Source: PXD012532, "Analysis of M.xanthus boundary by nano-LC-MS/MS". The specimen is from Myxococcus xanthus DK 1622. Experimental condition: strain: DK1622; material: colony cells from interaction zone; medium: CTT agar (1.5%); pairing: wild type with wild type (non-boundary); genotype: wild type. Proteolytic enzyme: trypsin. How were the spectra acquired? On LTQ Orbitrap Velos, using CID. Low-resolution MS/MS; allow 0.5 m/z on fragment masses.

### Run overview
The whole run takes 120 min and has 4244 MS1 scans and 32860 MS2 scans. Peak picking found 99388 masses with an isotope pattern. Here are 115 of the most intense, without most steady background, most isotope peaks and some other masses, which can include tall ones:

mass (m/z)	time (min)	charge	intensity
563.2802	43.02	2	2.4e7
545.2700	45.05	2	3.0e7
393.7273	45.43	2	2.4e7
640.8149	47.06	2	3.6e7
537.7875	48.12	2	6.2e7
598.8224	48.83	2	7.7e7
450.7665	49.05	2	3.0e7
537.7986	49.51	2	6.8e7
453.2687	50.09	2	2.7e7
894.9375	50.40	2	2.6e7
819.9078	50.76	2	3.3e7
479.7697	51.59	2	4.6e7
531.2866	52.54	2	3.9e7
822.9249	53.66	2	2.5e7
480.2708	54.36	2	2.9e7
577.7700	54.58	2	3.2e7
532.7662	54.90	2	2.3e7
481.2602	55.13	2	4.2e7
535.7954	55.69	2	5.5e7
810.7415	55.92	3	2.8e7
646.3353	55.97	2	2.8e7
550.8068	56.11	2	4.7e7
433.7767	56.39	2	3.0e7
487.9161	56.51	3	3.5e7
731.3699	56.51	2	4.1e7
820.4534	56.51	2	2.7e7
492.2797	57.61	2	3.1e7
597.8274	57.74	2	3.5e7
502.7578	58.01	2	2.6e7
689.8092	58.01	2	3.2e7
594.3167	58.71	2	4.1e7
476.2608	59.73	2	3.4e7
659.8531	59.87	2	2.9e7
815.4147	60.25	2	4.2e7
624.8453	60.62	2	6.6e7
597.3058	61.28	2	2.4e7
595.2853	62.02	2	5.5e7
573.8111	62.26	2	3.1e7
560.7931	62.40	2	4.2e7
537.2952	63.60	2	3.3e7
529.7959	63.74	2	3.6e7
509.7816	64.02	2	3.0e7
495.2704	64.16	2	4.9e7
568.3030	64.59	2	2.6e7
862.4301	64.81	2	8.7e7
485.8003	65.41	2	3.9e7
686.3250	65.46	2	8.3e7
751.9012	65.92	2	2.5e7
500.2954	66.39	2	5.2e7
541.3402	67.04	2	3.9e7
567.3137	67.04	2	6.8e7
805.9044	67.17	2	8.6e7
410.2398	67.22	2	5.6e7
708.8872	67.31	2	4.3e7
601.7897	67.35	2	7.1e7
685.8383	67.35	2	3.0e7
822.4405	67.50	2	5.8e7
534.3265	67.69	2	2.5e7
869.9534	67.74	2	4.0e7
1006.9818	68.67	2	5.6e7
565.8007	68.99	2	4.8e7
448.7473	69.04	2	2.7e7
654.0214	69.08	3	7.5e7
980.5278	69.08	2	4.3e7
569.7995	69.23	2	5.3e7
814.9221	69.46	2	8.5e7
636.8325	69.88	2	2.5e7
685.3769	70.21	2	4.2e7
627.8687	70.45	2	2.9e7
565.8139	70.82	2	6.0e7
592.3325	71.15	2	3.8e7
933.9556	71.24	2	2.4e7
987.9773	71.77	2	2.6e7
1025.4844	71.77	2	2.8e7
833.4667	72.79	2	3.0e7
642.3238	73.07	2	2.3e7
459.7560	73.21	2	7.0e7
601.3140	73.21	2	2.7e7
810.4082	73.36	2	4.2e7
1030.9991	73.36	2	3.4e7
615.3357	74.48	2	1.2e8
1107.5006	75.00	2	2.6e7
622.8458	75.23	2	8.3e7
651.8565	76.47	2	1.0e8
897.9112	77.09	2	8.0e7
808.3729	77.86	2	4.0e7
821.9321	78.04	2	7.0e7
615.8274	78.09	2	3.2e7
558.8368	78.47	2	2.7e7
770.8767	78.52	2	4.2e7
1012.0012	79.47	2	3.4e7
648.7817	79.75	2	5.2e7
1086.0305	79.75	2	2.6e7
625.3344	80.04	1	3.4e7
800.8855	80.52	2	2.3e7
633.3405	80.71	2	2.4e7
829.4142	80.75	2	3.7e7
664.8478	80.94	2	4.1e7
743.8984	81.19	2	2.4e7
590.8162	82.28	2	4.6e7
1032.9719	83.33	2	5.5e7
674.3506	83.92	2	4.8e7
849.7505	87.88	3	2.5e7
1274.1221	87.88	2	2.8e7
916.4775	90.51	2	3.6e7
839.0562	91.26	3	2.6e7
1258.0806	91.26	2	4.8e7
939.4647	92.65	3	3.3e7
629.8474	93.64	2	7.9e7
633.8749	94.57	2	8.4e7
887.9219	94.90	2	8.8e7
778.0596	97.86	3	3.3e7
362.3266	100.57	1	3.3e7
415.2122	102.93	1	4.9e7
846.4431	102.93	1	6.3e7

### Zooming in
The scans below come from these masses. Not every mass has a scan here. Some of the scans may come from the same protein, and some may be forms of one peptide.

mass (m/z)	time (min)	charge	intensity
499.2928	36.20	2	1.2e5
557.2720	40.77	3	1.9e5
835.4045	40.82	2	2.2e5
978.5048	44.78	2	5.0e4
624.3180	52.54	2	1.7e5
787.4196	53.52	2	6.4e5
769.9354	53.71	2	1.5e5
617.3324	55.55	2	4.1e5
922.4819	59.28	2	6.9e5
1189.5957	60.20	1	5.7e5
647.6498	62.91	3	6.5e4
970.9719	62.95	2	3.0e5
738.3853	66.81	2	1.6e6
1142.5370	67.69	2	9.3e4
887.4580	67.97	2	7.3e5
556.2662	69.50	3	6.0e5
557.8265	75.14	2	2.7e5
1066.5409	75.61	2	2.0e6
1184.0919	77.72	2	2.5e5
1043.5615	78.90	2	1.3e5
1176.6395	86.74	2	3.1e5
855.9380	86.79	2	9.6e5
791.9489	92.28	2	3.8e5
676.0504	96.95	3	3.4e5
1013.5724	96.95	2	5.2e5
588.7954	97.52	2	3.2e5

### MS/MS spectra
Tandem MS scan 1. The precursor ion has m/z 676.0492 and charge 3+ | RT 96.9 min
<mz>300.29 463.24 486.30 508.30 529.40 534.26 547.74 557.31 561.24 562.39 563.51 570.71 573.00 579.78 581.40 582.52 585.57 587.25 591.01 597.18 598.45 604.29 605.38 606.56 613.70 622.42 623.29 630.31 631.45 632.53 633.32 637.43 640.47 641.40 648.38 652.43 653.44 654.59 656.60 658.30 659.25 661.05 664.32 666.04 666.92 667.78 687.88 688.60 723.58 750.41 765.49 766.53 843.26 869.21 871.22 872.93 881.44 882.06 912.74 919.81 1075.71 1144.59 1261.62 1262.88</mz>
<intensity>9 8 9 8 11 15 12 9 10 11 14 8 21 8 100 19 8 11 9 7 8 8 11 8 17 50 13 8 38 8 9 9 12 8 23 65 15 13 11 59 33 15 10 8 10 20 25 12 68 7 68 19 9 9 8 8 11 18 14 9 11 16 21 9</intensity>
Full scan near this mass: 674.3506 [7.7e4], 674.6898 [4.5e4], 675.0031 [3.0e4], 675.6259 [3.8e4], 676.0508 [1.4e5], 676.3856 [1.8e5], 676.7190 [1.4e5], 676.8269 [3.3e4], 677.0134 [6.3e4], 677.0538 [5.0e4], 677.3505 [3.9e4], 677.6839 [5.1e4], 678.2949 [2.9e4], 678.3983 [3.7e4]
Proposed peptide: WLYAPTTLESVIAPPLVR, high
Protein: Uncharacterized protein (MXAN_4641, Q1D3G6)
Annotated peaks:
300.29: b2
463.24: b3
529.40: b9-H2O++
534.26: b4
573.00: b10-H2O++
581.40: y5
582.52: y5 M+1
597.18: y11++
622.42: b11-H2O++
631.45: b11++
648.38: y12++
652.43: y6
653.44: y6 M+1
687.88: b12++
723.58: b13++
765.49: y7
766.53: y7 M+1
1144.59: b10-H2O
1261.62: b11

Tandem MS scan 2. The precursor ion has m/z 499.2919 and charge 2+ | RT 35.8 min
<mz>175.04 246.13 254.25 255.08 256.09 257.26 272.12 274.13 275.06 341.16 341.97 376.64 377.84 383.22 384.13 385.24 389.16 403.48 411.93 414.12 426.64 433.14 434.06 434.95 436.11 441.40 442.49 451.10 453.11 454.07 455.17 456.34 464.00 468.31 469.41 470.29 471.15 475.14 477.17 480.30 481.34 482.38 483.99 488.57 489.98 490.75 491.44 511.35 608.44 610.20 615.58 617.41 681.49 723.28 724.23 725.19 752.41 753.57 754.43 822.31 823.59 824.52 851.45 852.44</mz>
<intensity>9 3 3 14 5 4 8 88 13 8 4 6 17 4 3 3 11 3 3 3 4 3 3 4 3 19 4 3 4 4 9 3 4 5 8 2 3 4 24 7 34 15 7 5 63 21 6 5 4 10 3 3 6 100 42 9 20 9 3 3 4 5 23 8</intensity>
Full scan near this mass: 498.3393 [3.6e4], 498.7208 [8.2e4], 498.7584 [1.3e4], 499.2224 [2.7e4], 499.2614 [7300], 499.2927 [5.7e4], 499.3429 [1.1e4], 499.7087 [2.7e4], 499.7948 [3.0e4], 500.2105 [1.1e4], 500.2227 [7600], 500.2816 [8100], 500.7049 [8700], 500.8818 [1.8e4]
Proposed peptide: RPEVQAAVK, high
Protein: Long-chain-fatty-acid--CoA ligase (MXAN_2959, Q1D855)
Annotated peaks:
246.13: y2
254.25: b2
383.22: b3
489.98: p-H2O++
610.20: b5
681.49: b6
752.41: b7
753.57: b7 M+1
824.52: y8-NH3
851.45: b8
852.44: b8 M+1

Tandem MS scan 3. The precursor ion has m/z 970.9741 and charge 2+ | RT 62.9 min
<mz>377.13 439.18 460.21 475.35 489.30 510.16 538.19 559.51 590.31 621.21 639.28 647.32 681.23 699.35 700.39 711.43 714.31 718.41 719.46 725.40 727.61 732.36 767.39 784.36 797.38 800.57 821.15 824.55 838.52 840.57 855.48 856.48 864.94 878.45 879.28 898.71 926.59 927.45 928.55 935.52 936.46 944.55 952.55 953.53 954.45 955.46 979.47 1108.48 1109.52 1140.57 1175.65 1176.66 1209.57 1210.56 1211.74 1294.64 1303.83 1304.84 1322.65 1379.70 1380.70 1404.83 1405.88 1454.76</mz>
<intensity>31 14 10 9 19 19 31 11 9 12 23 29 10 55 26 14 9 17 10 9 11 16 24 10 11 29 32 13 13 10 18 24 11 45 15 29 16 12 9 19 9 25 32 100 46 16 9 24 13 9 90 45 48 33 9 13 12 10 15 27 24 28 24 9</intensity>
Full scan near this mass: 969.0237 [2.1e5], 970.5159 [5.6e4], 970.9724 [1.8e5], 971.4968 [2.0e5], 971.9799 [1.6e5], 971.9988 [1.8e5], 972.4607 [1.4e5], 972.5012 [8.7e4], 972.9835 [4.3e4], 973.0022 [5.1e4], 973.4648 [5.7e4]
Proposed peptide: VLEGYGLTETC[Carbamidomethyl]AGTTVNR, high
Protein: Long-chain-fatty-acid--CoA ligase (MXAN_2959, Q1D855)
Annotated peaks:
489.30: y4
590.31: y5
647.32: y6
714.31: b7-H2O
718.41: y7
719.46: y7 M+1
732.36: b7
800.57: y15++
864.94: y16++
878.45: y8
879.28: y8 M+1
944.55: b9-H2O
979.47: y9
1108.48: y10
1109.52: y10 M+1
1209.57: y11
1210.56: y11 M+1
1294.64: b12
1322.65: y12
1379.70: y13
1380.70: y13 M+1

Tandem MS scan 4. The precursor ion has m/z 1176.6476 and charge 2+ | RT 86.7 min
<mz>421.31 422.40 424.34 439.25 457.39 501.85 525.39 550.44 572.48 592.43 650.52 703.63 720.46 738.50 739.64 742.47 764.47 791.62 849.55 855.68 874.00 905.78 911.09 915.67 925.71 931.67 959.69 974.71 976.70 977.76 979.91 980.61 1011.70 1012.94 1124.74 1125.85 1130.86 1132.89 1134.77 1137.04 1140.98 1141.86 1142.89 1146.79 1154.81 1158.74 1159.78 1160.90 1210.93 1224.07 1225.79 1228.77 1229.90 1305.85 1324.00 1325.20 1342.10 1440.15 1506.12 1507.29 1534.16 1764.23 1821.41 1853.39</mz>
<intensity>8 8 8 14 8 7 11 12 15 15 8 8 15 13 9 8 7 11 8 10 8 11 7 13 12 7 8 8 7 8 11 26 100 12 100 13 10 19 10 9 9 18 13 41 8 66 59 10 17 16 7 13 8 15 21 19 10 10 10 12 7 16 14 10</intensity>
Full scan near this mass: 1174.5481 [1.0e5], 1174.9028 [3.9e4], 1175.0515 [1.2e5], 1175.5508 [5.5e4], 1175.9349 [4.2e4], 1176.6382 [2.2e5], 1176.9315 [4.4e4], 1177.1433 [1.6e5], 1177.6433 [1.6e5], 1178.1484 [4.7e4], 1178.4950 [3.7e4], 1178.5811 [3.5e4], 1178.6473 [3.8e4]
Proposed peptide: TTTDIGPTQLTVLPGGDAIIVNR, fairly high
Protein: Uncharacterized protein (MXAN_4641, Q1D3G6)
Annotated peaks:
911.09: y18++
915.67: b9
1011.70: y10
1124.74: y11
1125.85: y11 M+1
1210.93: b12-H2O
1224.07: y12
1228.77: b12
1229.90: b12 M+1
1324.00: b13-H2O
1342.10: b13
1764.23: y17
1821.41: y18

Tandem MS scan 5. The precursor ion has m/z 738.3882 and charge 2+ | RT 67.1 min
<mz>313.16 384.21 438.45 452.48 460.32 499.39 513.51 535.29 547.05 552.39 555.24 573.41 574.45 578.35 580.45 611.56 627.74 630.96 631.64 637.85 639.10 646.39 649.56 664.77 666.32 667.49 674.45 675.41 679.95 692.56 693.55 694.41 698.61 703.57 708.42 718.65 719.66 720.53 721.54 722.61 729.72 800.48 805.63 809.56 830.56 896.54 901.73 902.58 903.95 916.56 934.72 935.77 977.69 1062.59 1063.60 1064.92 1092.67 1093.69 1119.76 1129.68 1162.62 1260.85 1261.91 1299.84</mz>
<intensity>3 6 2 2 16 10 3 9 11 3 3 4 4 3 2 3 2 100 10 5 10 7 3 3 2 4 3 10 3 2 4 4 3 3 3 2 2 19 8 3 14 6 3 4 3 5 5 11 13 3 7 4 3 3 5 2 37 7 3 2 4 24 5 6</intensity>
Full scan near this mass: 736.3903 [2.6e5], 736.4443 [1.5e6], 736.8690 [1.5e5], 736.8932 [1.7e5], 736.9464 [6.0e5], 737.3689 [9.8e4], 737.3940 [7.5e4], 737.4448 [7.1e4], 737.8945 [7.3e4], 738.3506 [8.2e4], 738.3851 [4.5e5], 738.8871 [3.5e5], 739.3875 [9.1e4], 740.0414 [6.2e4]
Proposed peptide: SQPAPVSYFPVQR, high
Protein: Uncharacterized protein (MXAN_4641, Q1D3G6)
Annotated peaks:
313.16: b3
499.39: y4
547.05: y9++
552.39: a6
580.45: b6
630.96: y11++
646.39: y5
667.49: b7
729.72: p-H2O++
809.56: y6
830.56: b8
896.54: y7
1092.67: y9
1093.69: y9 M+1
1260.85: y11
1261.91: y11 M+1

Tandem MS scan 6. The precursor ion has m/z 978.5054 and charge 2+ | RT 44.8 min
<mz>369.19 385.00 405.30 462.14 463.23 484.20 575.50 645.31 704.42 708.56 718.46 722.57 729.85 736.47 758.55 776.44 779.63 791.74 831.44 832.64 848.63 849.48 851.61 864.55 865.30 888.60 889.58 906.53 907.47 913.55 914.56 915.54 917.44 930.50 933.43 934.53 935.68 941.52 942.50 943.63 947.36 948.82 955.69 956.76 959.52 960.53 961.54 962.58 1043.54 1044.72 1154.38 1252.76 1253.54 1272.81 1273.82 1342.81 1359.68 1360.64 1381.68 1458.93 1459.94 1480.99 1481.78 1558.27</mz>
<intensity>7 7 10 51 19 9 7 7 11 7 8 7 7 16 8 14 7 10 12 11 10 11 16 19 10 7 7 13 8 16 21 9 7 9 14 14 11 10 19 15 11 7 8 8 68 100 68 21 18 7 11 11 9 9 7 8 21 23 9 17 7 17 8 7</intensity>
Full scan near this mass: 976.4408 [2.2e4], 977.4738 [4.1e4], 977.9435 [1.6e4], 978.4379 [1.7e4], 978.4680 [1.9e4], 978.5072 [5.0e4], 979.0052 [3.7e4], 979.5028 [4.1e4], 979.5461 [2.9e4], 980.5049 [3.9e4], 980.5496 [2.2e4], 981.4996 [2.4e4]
Proposed peptide: IDAVVVSTQHSDEVSNKK, high
Protein: S-adenosylmethionine synthase (metK, Q1CY83)
Annotated peaks:
575.50: y5
704.42: y6
729.85: y13++
779.63: y14++
864.55: y16++
888.60: y8-H2O
889.58: y8-NH3
906.53: y8
907.47: y8 M+1
913.55: b9
1043.54: y9
1044.72: y9 M+1
1252.76: b12
1272.81: y11
1273.82: y11 M+1
1342.81: y12-NH3
1359.68: y12
1360.64: y12 M+1
1381.68: b13

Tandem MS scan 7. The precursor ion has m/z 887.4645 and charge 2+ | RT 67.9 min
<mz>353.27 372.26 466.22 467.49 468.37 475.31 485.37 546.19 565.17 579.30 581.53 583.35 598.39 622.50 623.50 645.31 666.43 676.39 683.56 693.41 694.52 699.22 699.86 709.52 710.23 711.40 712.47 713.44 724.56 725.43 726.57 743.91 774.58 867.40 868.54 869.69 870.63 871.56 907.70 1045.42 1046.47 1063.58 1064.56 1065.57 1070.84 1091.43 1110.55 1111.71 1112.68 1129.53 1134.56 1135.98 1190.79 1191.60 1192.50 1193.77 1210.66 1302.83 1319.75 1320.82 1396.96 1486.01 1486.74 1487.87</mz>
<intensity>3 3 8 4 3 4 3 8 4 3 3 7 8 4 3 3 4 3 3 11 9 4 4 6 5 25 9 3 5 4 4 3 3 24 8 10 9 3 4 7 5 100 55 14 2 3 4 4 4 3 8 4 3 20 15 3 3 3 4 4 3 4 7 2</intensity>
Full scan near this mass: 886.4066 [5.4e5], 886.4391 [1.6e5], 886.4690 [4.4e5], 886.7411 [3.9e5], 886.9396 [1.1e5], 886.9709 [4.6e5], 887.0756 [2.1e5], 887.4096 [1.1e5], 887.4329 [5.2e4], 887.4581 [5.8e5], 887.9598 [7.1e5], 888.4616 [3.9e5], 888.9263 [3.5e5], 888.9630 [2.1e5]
Proposed peptide: LLLDQGAPVGTYADNAR, high
Protein: Long-chain-fatty-acid--CoA ligase (MXAN_2959, Q1D855)
Annotated peaks:
475.31: y4
546.19: y5
583.35: b5
622.50: b6-H2O
693.41: b7-H2O
711.40: b7
712.47: b7 M+1
867.40: y8
868.54: y8 M+1
1045.42: y10-H2O
1063.58: y10
1064.56: y10 M+1
1134.56: y11
1191.60: y12
1192.50: y12 M+1
1210.66: b12-H2O
1319.75: y13
1320.82: y13 M+1

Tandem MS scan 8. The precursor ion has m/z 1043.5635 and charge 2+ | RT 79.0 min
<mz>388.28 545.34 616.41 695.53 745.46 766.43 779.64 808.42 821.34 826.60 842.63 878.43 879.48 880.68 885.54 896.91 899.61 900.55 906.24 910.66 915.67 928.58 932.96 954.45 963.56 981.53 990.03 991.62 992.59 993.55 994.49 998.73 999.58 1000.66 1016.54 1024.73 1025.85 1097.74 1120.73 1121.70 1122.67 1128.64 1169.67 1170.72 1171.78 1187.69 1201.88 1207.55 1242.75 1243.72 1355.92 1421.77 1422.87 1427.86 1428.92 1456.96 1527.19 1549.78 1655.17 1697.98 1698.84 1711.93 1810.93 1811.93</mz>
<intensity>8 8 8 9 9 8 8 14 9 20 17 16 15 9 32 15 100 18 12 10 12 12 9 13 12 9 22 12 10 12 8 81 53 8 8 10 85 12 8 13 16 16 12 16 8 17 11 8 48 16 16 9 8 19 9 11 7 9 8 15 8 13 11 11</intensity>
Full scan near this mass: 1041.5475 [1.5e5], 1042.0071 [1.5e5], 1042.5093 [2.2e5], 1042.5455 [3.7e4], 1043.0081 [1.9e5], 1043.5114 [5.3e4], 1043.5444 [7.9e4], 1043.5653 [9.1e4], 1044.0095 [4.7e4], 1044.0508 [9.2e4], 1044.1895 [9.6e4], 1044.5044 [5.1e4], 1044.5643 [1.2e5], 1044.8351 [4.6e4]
Proposed peptide: LSASSNVDNTVVGPSILISGR, high
Protein: Bactofilin BacP (bacP, Q1D3H2)
Annotated peaks:
545.34: y5
745.46: y7
842.63: y8
899.61: y9
900.55: y9 M+1
998.73: y10
999.58: y10 M+1
1097.74: y11
1169.67: b12-H2O
1170.72: b12-NH3
1171.78: b12-NH3 M+1
1187.69: b12
1427.86: y14
1428.92: y14 M+1

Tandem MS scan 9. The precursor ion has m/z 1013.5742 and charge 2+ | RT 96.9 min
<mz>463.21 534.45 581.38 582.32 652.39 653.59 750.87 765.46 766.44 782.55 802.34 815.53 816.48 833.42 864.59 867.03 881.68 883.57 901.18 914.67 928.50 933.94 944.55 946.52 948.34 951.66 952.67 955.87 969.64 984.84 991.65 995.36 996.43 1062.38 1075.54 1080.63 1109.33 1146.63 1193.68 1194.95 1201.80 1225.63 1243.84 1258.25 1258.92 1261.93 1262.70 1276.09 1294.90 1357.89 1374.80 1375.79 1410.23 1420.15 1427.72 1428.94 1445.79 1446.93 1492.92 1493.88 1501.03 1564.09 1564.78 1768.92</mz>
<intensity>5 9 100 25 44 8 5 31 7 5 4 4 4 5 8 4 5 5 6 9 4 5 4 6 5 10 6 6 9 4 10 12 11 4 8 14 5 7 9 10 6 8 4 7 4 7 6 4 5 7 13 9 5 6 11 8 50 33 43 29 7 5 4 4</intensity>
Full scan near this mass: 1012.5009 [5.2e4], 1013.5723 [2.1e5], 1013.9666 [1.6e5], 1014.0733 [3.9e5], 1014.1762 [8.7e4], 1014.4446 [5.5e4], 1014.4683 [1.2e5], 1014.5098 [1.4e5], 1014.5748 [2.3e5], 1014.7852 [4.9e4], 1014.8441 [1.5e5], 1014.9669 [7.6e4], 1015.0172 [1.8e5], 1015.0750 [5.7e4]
Same neutral mass as scan 1, in a different charge state and at about the same time. Recurring here: scan 1's b3, b4, y5, y6 and y7.
Proposed peptide: WLYAPTTLESVIAPPLVR, high
Protein: Uncharacterized protein (MXAN_4641, Q1D3G6)
Annotated peaks:
463.21: b3
534.45: b4
581.38: y5
582.32: y5 M+1
652.39: y6
653.59: y6 M+1
765.46: y7
766.44: y7 M+1
782.55: y15++
815.53: b7-H2O
833.42: b7
864.59: y8
928.50: b8-H2O
946.52: b8
951.66: y9
952.67: y9 M+1
1075.54: b9
1080.63: y10
1193.68: y11
1294.90: y12
1374.80: b12
1375.79: b12 M+1
1427.72: b13-H2O
1445.79: b13
1446.93: b13 M+1
1492.92: y14
1493.88: y14 M+1

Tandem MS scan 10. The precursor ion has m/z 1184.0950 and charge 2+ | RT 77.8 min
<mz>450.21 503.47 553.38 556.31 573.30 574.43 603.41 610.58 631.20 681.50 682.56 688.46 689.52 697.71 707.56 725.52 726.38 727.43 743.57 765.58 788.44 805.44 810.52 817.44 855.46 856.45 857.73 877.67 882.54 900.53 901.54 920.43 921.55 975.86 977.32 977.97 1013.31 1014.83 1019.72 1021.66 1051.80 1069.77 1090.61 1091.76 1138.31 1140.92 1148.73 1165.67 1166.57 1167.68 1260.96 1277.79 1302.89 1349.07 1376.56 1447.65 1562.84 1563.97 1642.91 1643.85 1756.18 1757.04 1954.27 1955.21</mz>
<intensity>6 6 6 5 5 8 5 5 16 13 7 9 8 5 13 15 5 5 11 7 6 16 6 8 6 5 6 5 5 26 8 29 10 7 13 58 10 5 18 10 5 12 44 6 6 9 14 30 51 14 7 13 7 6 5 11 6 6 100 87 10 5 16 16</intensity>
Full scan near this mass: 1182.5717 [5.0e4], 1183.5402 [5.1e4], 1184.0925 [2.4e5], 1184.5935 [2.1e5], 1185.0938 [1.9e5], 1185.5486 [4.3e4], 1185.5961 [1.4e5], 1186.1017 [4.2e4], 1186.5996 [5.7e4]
Proposed peptide: GLDGAPTLPNEIVAVDQTSGGEAR, fairly high
Protein: Uncharacterized protein (MXAN_4641, Q1D3G6)
Annotated peaks:
707.56: b8-H2O
725.52: b8
726.38: b8 M+1
788.44: y8-NH3
805.44: y8
920.43: y9
921.55: y9 M+1
977.97: y19++
1013.31: y20++
1019.72: y10
1090.61: y11
1091.76: y11 M+1
1277.79: b13
1302.89: y13
1447.65: b15
1562.84: b16
1563.97: b16 M+1
1642.91: y16
1643.85: y16 M+1
1756.18: y17
1757.04: y17 M+1
1954.27: y19
1955.21: y19 M+1

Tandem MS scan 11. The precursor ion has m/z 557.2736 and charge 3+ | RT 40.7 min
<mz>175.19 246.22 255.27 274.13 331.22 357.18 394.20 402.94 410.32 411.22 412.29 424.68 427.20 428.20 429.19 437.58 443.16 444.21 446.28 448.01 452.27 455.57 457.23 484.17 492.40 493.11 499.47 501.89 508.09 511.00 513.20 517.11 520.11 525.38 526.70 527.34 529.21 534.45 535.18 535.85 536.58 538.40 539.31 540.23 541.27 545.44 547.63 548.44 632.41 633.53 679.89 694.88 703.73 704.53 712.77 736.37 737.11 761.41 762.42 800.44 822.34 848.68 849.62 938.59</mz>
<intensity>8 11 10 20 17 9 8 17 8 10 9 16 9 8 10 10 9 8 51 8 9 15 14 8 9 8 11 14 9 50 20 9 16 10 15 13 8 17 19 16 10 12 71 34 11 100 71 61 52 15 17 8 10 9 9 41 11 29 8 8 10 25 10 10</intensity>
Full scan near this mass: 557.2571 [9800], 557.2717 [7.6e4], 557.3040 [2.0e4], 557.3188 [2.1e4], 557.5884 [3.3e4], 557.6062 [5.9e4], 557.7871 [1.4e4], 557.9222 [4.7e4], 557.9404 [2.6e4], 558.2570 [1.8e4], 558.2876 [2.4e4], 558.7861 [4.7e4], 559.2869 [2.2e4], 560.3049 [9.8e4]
Proposed peptide: LSHNPDGTSESVAEVK, high
Protein: Uncharacterized protein (MXAN_4641, Q1D3G6)
Annotated peaks:
246.22: y2
424.68: y8++
446.28: y4
452.27: b4
511.00: b10-H2O++
527.34: y5-H2O
545.44: y5
632.41: y6
633.53: y6 M+1
712.77: b14++
761.41: y7
822.34: b8

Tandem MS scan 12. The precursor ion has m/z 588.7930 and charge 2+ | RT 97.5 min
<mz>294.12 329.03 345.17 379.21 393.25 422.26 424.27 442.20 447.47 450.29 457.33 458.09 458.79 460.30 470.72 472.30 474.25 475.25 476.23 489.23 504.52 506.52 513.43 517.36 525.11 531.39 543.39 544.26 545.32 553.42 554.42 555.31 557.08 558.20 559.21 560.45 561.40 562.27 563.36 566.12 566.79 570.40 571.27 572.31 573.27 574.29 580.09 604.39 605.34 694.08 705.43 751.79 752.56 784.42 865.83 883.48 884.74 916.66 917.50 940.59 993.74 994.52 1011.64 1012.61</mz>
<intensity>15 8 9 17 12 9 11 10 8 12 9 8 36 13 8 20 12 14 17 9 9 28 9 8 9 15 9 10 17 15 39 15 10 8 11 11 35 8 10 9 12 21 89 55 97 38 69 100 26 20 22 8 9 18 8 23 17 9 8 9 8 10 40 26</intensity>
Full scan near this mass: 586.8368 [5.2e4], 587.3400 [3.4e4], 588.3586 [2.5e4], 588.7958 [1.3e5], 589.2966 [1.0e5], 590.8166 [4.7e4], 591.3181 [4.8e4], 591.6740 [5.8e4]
Proposed peptide: WVWTPNVGAF, high
Protein: Uncharacterized protein (MXAN_4641, Q1D3G6)
Annotated peaks:
294.12: y3
393.25: y4
472.30: b3
545.32: a4
573.27: b4
574.29: b4 M+1
580.09: p-H2O++
604.39: y6
605.34: y6 M+1
705.43: y7
784.42: b6
883.48: b7
940.59: b8
993.74: b9-H2O
994.52: b9-NH3
1011.64: b9
1012.61: b9 M+1

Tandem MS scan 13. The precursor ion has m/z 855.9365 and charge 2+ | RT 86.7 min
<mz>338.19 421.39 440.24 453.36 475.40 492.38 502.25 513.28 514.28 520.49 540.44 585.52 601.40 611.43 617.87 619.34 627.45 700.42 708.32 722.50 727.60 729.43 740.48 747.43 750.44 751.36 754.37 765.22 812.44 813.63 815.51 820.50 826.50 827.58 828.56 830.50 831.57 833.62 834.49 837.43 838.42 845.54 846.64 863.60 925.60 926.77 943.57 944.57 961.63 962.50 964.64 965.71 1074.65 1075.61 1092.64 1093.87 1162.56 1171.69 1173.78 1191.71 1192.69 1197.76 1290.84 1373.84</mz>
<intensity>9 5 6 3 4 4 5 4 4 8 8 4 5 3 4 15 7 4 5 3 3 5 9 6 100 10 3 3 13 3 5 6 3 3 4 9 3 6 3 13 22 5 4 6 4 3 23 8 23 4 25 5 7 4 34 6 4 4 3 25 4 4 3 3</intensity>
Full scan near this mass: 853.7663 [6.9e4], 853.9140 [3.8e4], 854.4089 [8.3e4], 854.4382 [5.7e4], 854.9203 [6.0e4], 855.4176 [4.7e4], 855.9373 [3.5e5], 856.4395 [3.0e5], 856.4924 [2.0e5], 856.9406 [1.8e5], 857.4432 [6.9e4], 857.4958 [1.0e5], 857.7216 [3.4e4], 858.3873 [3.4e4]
Proposed peptide: TGFDVVQTLPLSDYR, high
Protein: Uncharacterized protein (MXAN_4641, Q1D3G6)
Annotated peaks:
338.19: y2
421.39: b4
453.36: y3
492.38: a5
502.25: b5-H2O
520.49: b5
540.44: y4
601.40: b6-H2O
619.34: b6
729.43: b7-H2O
747.43: b7
750.44: y6
751.36: y6 M+1
820.50: a8
830.50: b8-H2O
845.54: y7-H2O
863.60: y7
943.57: b9-H2O
961.63: b9
962.50: b9 M+1
964.64: y8
965.71: y8 M+1
1074.65: y9-H2O
1092.64: y9
1171.69: b11
1173.78: y10-H2O
1191.71: y10
1192.69: y10 M+1
1290.84: y11
1373.84: b13

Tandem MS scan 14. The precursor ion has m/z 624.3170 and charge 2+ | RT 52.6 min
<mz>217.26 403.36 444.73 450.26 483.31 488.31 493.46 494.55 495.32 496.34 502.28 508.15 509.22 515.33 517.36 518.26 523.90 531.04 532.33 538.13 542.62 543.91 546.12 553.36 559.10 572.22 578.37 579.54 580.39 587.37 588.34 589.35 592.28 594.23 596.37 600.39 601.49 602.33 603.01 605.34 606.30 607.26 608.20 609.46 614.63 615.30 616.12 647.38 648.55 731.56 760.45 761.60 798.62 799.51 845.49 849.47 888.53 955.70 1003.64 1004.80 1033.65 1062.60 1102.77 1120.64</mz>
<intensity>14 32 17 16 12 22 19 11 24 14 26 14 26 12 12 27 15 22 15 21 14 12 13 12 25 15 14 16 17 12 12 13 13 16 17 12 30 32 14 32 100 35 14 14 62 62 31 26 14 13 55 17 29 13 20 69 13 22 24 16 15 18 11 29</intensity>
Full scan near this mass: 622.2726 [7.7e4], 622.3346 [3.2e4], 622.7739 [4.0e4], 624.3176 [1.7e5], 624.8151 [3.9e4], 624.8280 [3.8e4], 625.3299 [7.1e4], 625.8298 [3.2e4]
Proposed peptide: MIDKLEDVER, high
Protein: Peptide chain release factor 1 (prfA, Q1D2Q9)
Annotated peaks:
217.26: a2
403.36: y3
488.31: b4
502.28: y8++
518.26: y4
559.10: y9++
601.49: b5
615.30: p-H2O++
647.38: y5
648.55: y5 M+1
760.45: y6
761.60: y6 M+1
845.49: b7
888.53: y7
1003.64: y8
1004.80: y8 M+1

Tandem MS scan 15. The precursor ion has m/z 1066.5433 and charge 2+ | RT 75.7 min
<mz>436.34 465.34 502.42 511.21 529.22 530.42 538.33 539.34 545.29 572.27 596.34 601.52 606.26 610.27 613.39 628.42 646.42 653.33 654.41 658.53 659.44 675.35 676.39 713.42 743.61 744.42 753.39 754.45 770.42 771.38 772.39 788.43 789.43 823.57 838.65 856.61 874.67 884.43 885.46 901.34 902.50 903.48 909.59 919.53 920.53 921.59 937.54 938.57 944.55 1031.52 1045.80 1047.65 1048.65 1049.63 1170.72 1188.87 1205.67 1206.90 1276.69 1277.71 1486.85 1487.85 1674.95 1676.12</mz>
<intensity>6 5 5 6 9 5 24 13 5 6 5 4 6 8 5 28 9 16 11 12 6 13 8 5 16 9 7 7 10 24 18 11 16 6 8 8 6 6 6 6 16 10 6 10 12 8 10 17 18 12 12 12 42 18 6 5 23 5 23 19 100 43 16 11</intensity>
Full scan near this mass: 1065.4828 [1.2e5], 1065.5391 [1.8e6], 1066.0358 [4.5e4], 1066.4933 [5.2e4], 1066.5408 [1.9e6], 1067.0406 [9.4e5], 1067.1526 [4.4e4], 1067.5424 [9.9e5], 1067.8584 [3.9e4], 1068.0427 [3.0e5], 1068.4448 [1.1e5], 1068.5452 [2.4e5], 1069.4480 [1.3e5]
Proposed peptide: VTGTVGMPIAC[Carbamidomethyl]TPETVITER, fairly high
Protein: Uncharacterized protein (MXAN_4641, Q1D3G6)
Annotated peaks:
628.42: b7-H2O
646.42: b7
838.65: b9-H2O
856.61: b9
909.59: b10-H2O
944.55: y8
1045.80: y9
1170.72: b12-H2O
1205.67: y10
1276.69: y11
1277.71: y11 M+1
1486.85: y13
1487.85: y13 M+1
1674.95: y15
1676.12: y15 M+1

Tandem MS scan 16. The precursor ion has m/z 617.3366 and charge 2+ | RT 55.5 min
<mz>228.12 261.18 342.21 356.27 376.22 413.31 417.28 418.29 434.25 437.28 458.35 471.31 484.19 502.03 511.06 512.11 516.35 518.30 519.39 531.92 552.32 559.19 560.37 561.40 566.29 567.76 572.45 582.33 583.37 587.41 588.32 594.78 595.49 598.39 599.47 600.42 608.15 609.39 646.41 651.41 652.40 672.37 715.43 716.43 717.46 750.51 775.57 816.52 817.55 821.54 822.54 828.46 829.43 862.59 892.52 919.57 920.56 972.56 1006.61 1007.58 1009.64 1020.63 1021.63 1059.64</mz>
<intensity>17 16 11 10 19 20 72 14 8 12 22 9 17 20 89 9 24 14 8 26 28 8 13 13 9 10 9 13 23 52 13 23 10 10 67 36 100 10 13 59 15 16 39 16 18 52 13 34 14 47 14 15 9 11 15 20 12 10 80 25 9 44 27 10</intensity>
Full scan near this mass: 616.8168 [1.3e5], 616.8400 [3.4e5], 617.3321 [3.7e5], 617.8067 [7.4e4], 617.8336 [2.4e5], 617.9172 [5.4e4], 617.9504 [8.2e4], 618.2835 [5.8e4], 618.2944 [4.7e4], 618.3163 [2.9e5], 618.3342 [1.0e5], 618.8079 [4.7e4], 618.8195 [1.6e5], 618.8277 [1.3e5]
Proposed peptide: VQNAAVVDYVR, high
Protein: Peptidase, M48 (Ste24 endopeptidase) family (MXAN_5933, Q1CZV3)
Annotated peaks:
228.12: b2
342.21: b3
413.31: b4
437.28: y3
552.32: y4
583.37: b6
608.15: p-H2O++
651.41: y5
652.40: y5 M+1
750.51: y6
821.54: y7
822.54: y7 M+1
892.52: y8
1006.61: y9
1007.58: y9 M+1
1059.64: b10

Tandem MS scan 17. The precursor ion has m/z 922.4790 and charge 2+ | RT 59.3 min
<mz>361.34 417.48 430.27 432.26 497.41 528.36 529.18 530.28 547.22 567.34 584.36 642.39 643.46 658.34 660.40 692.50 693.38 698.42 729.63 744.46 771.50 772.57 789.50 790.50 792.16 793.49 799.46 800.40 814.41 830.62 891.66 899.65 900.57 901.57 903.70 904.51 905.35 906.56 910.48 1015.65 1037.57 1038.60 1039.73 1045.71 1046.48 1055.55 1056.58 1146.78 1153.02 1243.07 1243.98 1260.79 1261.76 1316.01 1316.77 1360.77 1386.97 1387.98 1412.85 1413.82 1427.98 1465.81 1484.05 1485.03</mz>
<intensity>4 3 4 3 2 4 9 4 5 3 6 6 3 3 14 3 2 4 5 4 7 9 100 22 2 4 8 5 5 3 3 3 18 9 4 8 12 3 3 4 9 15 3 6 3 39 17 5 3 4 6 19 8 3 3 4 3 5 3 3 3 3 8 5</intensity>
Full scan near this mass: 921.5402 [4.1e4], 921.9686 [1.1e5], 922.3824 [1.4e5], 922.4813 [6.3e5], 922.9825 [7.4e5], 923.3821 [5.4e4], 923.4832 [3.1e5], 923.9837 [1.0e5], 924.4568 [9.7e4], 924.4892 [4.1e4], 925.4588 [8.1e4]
Proposed peptide: AAVDQVNTQQPPYATLK, high
Protein: Long-chain-fatty-acid--CoA ligase (MXAN_2959, Q1D855)
Annotated peaks:
361.34: y3
432.26: y4
567.34: b6-NH3
584.36: b6
692.50: y6
698.42: b7
744.46: y13++
772.57: y7-NH3
789.50: y7
790.50: y7 M+1
799.46: b8
800.40: b8 M+1
900.57: y8-NH3
901.57: y8-NH3 M+1
910.48: b9-NH3
1037.57: b10-H2O
1038.60: b10-NH3
1039.73: b10-NH3 M+1
1045.71: y9
1055.55: b10
1056.58: b10 M+1
1146.78: y10
1260.79: y11
1261.76: y11 M+1
1412.85: b13
1413.82: b13 M+1
1465.81: b14-H2O

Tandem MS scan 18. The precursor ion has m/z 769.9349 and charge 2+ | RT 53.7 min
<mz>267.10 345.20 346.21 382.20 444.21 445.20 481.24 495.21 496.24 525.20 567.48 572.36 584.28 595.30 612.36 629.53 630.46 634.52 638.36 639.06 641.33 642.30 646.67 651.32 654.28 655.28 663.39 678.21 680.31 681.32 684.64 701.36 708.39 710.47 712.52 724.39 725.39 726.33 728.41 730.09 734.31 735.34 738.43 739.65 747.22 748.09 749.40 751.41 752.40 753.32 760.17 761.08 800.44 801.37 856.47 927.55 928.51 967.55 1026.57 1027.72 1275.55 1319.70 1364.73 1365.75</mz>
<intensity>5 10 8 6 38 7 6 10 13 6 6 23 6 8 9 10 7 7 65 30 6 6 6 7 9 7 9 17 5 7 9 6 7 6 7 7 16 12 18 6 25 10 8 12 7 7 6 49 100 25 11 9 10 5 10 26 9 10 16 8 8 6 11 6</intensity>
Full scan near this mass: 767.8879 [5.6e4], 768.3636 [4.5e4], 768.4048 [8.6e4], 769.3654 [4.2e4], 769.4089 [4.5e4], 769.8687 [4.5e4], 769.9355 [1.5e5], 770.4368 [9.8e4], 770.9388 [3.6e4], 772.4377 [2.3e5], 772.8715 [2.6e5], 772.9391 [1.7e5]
Proposed peptide: ALSAGLVAQGVKPGDR, high
Protein: Long-chain-fatty-acid--CoA ligase (MXAN_2959, Q1D855)
Annotated peaks:
382.20: b5-H2O
444.21: y4
445.20: y4 M+1
495.21: b6-H2O
496.24: b6-NH3
572.36: y5
612.36: b7
634.52: y13++
654.28: y6-NH3
678.21: y14++
710.47: y7-H2O
725.39: y15-H2O++
728.41: y7
734.31: y15++
856.47: y8
927.55: y9
928.51: y9 M+1
967.55: b11
1026.57: y10
1027.72: y10 M+1
1364.73: b15
1365.75: b15 M+1

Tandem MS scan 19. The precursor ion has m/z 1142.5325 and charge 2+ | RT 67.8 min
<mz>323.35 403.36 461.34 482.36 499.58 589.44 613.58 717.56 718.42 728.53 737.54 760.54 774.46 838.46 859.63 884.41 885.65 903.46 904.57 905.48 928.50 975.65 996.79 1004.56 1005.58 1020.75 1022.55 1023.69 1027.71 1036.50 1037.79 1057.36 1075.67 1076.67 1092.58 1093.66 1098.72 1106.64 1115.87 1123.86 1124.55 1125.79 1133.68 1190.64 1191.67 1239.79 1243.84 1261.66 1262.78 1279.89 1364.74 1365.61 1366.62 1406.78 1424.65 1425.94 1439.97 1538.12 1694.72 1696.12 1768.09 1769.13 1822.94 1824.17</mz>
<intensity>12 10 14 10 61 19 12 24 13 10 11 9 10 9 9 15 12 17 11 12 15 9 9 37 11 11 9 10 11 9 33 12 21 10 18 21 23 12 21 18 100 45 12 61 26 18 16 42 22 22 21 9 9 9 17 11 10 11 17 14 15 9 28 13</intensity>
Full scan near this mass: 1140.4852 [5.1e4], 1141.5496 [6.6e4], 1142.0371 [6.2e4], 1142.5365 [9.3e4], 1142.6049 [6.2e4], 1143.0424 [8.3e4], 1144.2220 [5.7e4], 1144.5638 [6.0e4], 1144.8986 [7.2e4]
Proposed peptide: TDVTVTELYAGETGEQGAGGTAR as its M+1 isotope, fairly high
Protein: Uncharacterized protein (MXAN_4641, Q1D3G6)
Annotated peaks:
461.34: y5
589.44: y7
717.56: y8
728.53: b7-H2O
859.63: b8
884.41: y18++
903.46: y10
904.57: y10 M+1
1004.56: y11
1005.58: y11 M+1
1022.55: b9
1075.67: b10-H2O
1076.67: b10-H2O M+1
1093.66: b10
1190.64: y13
1191.67: y13 M+1
1261.66: y14
1262.78: y14 M+1
1424.65: y15
1694.72: b16
1822.94: b18

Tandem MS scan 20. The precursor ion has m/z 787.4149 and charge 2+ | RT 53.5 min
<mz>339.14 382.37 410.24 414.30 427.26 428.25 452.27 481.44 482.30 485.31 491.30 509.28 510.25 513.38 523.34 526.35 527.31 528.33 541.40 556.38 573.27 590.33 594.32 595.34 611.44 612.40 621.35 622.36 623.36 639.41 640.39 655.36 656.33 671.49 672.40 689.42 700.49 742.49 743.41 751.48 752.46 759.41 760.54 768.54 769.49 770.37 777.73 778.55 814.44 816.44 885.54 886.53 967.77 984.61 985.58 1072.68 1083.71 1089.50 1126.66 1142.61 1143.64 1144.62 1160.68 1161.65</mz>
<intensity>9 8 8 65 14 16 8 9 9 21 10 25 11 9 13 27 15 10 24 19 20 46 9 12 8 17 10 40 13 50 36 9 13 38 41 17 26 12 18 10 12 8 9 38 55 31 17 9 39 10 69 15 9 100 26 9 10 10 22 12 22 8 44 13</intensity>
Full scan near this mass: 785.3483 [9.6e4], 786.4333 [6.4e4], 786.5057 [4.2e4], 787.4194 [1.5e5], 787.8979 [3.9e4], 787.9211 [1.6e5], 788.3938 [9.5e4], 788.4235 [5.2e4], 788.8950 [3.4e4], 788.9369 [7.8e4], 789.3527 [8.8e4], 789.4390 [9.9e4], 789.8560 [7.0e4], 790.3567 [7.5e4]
Proposed peptide: VYNNVVANGSAAPGLK, high
Protein: Long-chain-fatty-acid--CoA ligase (MXAN_2959, Q1D855)
Annotated peaks:
414.30: y4
485.31: y5
491.30: b4
556.38: y6
573.27: b5-NH3
590.33: b5
671.49: b6-H2O
672.40: b6-NH3
689.42: b6
700.49: y8
742.49: b7-H2O
743.41: b7-NH3
760.54: b7
814.44: y9
885.54: y10
886.53: y10 M+1
984.61: y11
985.58: y11 M+1
1083.71: y12
1089.50: b11
1142.61: b12-H2O
1143.64: b12-NH3
1144.62: b12-NH3 M+1
1160.68: b12
1161.65: b12 M+1

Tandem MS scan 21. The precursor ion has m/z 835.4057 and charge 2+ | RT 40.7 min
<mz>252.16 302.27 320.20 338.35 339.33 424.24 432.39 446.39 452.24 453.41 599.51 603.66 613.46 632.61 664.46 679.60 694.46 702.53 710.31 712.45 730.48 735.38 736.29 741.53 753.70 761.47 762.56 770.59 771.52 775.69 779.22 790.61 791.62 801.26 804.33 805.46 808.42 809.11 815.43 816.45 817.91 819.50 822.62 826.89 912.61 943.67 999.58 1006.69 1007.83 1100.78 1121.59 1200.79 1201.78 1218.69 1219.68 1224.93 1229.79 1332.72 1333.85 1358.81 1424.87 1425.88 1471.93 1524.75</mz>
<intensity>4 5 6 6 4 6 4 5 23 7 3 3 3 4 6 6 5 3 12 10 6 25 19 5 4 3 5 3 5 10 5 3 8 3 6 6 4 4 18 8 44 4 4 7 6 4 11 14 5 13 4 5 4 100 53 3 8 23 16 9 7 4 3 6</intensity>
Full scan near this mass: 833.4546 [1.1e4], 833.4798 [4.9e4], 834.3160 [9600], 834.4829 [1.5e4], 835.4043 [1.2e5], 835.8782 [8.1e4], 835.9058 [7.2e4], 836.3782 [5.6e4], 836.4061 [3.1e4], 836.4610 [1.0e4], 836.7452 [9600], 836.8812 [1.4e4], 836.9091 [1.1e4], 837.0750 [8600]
Same neutral mass as scan 11, in a different charge state and at about the same time. Shared peaks include scan 11's b4, b8, y4, y6 and y7.
Proposed peptide: LSHNPDGTSESVAEVK, high
Protein: Uncharacterized protein (MXAN_4641, Q1D3G6)
Annotated peaks:
320.20: b3-H2O
338.35: b3
424.24: a4
446.39: y4
452.24: b4
453.41: b4 M+1
632.61: y6
664.46: b6
735.38: y14++
761.47: y7
804.33: b8-H2O
805.46: b8-NH3
822.62: b8
1006.69: y10
1007.83: y10 M+1
1121.59: y11
1200.79: y12-H2O
1218.69: y12
1219.68: y12 M+1
1332.72: y13
1333.85: y13 M+1
1424.87: b14
1425.88: b14 M+1

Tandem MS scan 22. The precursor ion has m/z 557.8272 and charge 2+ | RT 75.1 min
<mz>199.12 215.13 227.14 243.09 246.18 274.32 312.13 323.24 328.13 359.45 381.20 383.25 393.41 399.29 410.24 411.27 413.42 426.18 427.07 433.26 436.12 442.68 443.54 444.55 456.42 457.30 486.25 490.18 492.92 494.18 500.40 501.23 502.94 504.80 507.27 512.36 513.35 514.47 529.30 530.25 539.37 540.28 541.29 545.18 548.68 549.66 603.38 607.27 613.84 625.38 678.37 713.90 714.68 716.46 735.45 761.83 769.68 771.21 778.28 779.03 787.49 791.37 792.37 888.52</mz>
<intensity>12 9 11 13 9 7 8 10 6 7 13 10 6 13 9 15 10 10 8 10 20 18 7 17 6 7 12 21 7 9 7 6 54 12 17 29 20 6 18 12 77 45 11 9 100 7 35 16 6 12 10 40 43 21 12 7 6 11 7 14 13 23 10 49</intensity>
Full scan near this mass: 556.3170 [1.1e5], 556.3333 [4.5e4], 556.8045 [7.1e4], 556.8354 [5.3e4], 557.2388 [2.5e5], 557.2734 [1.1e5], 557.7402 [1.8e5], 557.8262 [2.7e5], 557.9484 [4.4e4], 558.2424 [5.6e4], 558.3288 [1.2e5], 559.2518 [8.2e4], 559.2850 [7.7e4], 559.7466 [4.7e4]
Proposed peptide: LLTALIDEAR, high
Protein: ActC (MXAN_3215, Q1D7F7)
Annotated peaks:
199.12: a2
227.14: b2
246.18: y2
328.13: b3
381.20: b4-H2O
399.29: b4
490.18: y4
512.36: b5
548.68: p-H2O++
603.38: y5
625.38: b6
716.46: y6
787.49: y7
888.52: y8

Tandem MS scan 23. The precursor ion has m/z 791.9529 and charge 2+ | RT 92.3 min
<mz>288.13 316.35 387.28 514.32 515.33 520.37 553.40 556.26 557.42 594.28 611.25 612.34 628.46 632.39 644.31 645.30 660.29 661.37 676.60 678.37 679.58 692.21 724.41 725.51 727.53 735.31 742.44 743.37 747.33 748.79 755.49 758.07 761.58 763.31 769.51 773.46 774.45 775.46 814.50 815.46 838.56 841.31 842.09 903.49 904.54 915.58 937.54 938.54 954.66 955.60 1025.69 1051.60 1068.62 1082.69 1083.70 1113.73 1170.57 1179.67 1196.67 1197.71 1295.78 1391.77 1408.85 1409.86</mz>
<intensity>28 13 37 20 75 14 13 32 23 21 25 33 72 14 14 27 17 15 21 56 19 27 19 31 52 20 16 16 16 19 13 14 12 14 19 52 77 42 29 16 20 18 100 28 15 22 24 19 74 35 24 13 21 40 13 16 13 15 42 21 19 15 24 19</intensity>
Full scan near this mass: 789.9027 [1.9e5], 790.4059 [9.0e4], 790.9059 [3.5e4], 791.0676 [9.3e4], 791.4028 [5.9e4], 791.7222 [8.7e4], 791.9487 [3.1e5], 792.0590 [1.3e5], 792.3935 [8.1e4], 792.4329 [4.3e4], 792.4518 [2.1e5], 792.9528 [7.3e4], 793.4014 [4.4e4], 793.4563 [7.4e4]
Proposed peptide: SIDANGALNVLQVLR, high
Protein: Uncharacterized protein (MXAN_4641, Q1D3G6)
Annotated peaks:
288.13: a3 or y2
387.28: y3
515.33: y4
611.25: b7-H2O
612.34: b7-NH3
628.46: y5
692.21: y13++
724.41: b8-H2O
727.53: y6
742.44: b8
937.54: b10-H2O
954.66: y8
1025.69: y9
1051.60: b11-NH3
1068.62: b11
1082.69: y10
1083.70: y10 M+1
1179.67: b12-NH3
1196.67: y11 or b12
1295.78: b13
1391.77: b14-NH3
1408.85: b14
1409.86: b14 M+1

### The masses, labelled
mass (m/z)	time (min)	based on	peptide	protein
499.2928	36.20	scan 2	RPEVQAAVK	Long-chain-fatty-acid--CoA ligase (Q1D855)
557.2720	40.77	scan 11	LSHNPDGTSESVAEVK	Uncharacterized protein (Q1D3G6)
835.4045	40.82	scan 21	LSHNPDGTSESVAEVK	Uncharacterized protein (Q1D3G6)
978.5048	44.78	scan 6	IDAVVVSTQHSDEVSNKK	metK
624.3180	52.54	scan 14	MIDKLEDVER	prfA
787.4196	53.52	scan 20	VYNNVVANGSAAPGLK	Long-chain-fatty-acid--CoA ligase (Q1D855)
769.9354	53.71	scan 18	ALSAGLVAQGVKPGDR	Long-chain-fatty-acid--CoA ligase (Q1D855)
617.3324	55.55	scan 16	VQNAAVVDYVR	Peptidase, M48 (Ste24 endopeptidase) family (Q1CZV3)
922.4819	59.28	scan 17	AAVDQVNTQQPPYATLK	Long-chain-fatty-acid--CoA ligase (Q1D855)
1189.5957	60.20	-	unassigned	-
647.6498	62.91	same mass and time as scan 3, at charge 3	VLEGYGLTETC[Carbamidomethyl]AGTTVNR	Long-chain-fatty-acid--CoA ligase (Q1D855)
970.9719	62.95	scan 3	VLEGYGLTETC[Carbamidomethyl]AGTTVNR	Long-chain-fatty-acid--CoA ligase (Q1D855)
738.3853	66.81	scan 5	SQPAPVSYFPVQR	Uncharacterized protein (Q1D3G6)
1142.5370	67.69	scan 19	TDVTVTELYAGETGEQGAGGTAR as its M+1 isotope	Uncharacterized protein (Q1D3G6)
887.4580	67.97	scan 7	LLLDQGAPVGTYADNAR	Long-chain-fatty-acid--CoA ligase (Q1D855)
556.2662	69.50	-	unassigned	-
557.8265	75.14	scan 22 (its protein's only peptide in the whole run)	LLTALIDEAR	ActC (Q1D7F7) (rests on one peptide)
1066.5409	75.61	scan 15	VTGTVGMPIAC[Carbamidomethyl]TPETVITER	Uncharacterized protein (Q1D3G6)
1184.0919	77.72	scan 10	GLDGAPTLPNEIVAVDQTSGGEAR	Uncharacterized protein (Q1D3G6)
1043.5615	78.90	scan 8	LSASSNVDNTVVGPSILISGR	bacP
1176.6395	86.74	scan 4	TTTDIGPTQLTVLPGGDAIIVNR	Uncharacterized protein (Q1D3G6)
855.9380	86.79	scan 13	TGFDVVQTLPLSDYR	Uncharacterized protein (Q1D3G6)
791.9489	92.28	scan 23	SIDANGALNVLQVLR	Uncharacterized protein (Q1D3G6)
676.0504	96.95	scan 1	WLYAPTTLESVIAPPLVR	Uncharacterized protein (Q1D3G6)
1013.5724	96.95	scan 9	WLYAPTTLESVIAPPLVR	Uncharacterized protein (Q1D3G6)
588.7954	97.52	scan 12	WVWTPNVGAF	Uncharacterized protein (Q1D3G6)

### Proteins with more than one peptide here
- Scans 1, 4, 5, 9, 10, 11, 12, 13, 15, 19, 21 and 23: 10 peptides of Uncharacterized protein (MXAN_4641, Q1D3G6). These scans cover residues 124-136, 185-204, 212-221, 233-255, 262-295, 314-336, 437-451, 467-490 and 515-529 of its 533 residues.
- Scans 2, 3, 7, 17, 18 and 20: 6 peptides of Long-chain-fatty-acid--CoA ligase (MXAN_2959, Q1D855). These scans cover residues 57-72, 295-310, 387-404 and 532-574 of its 620 residues.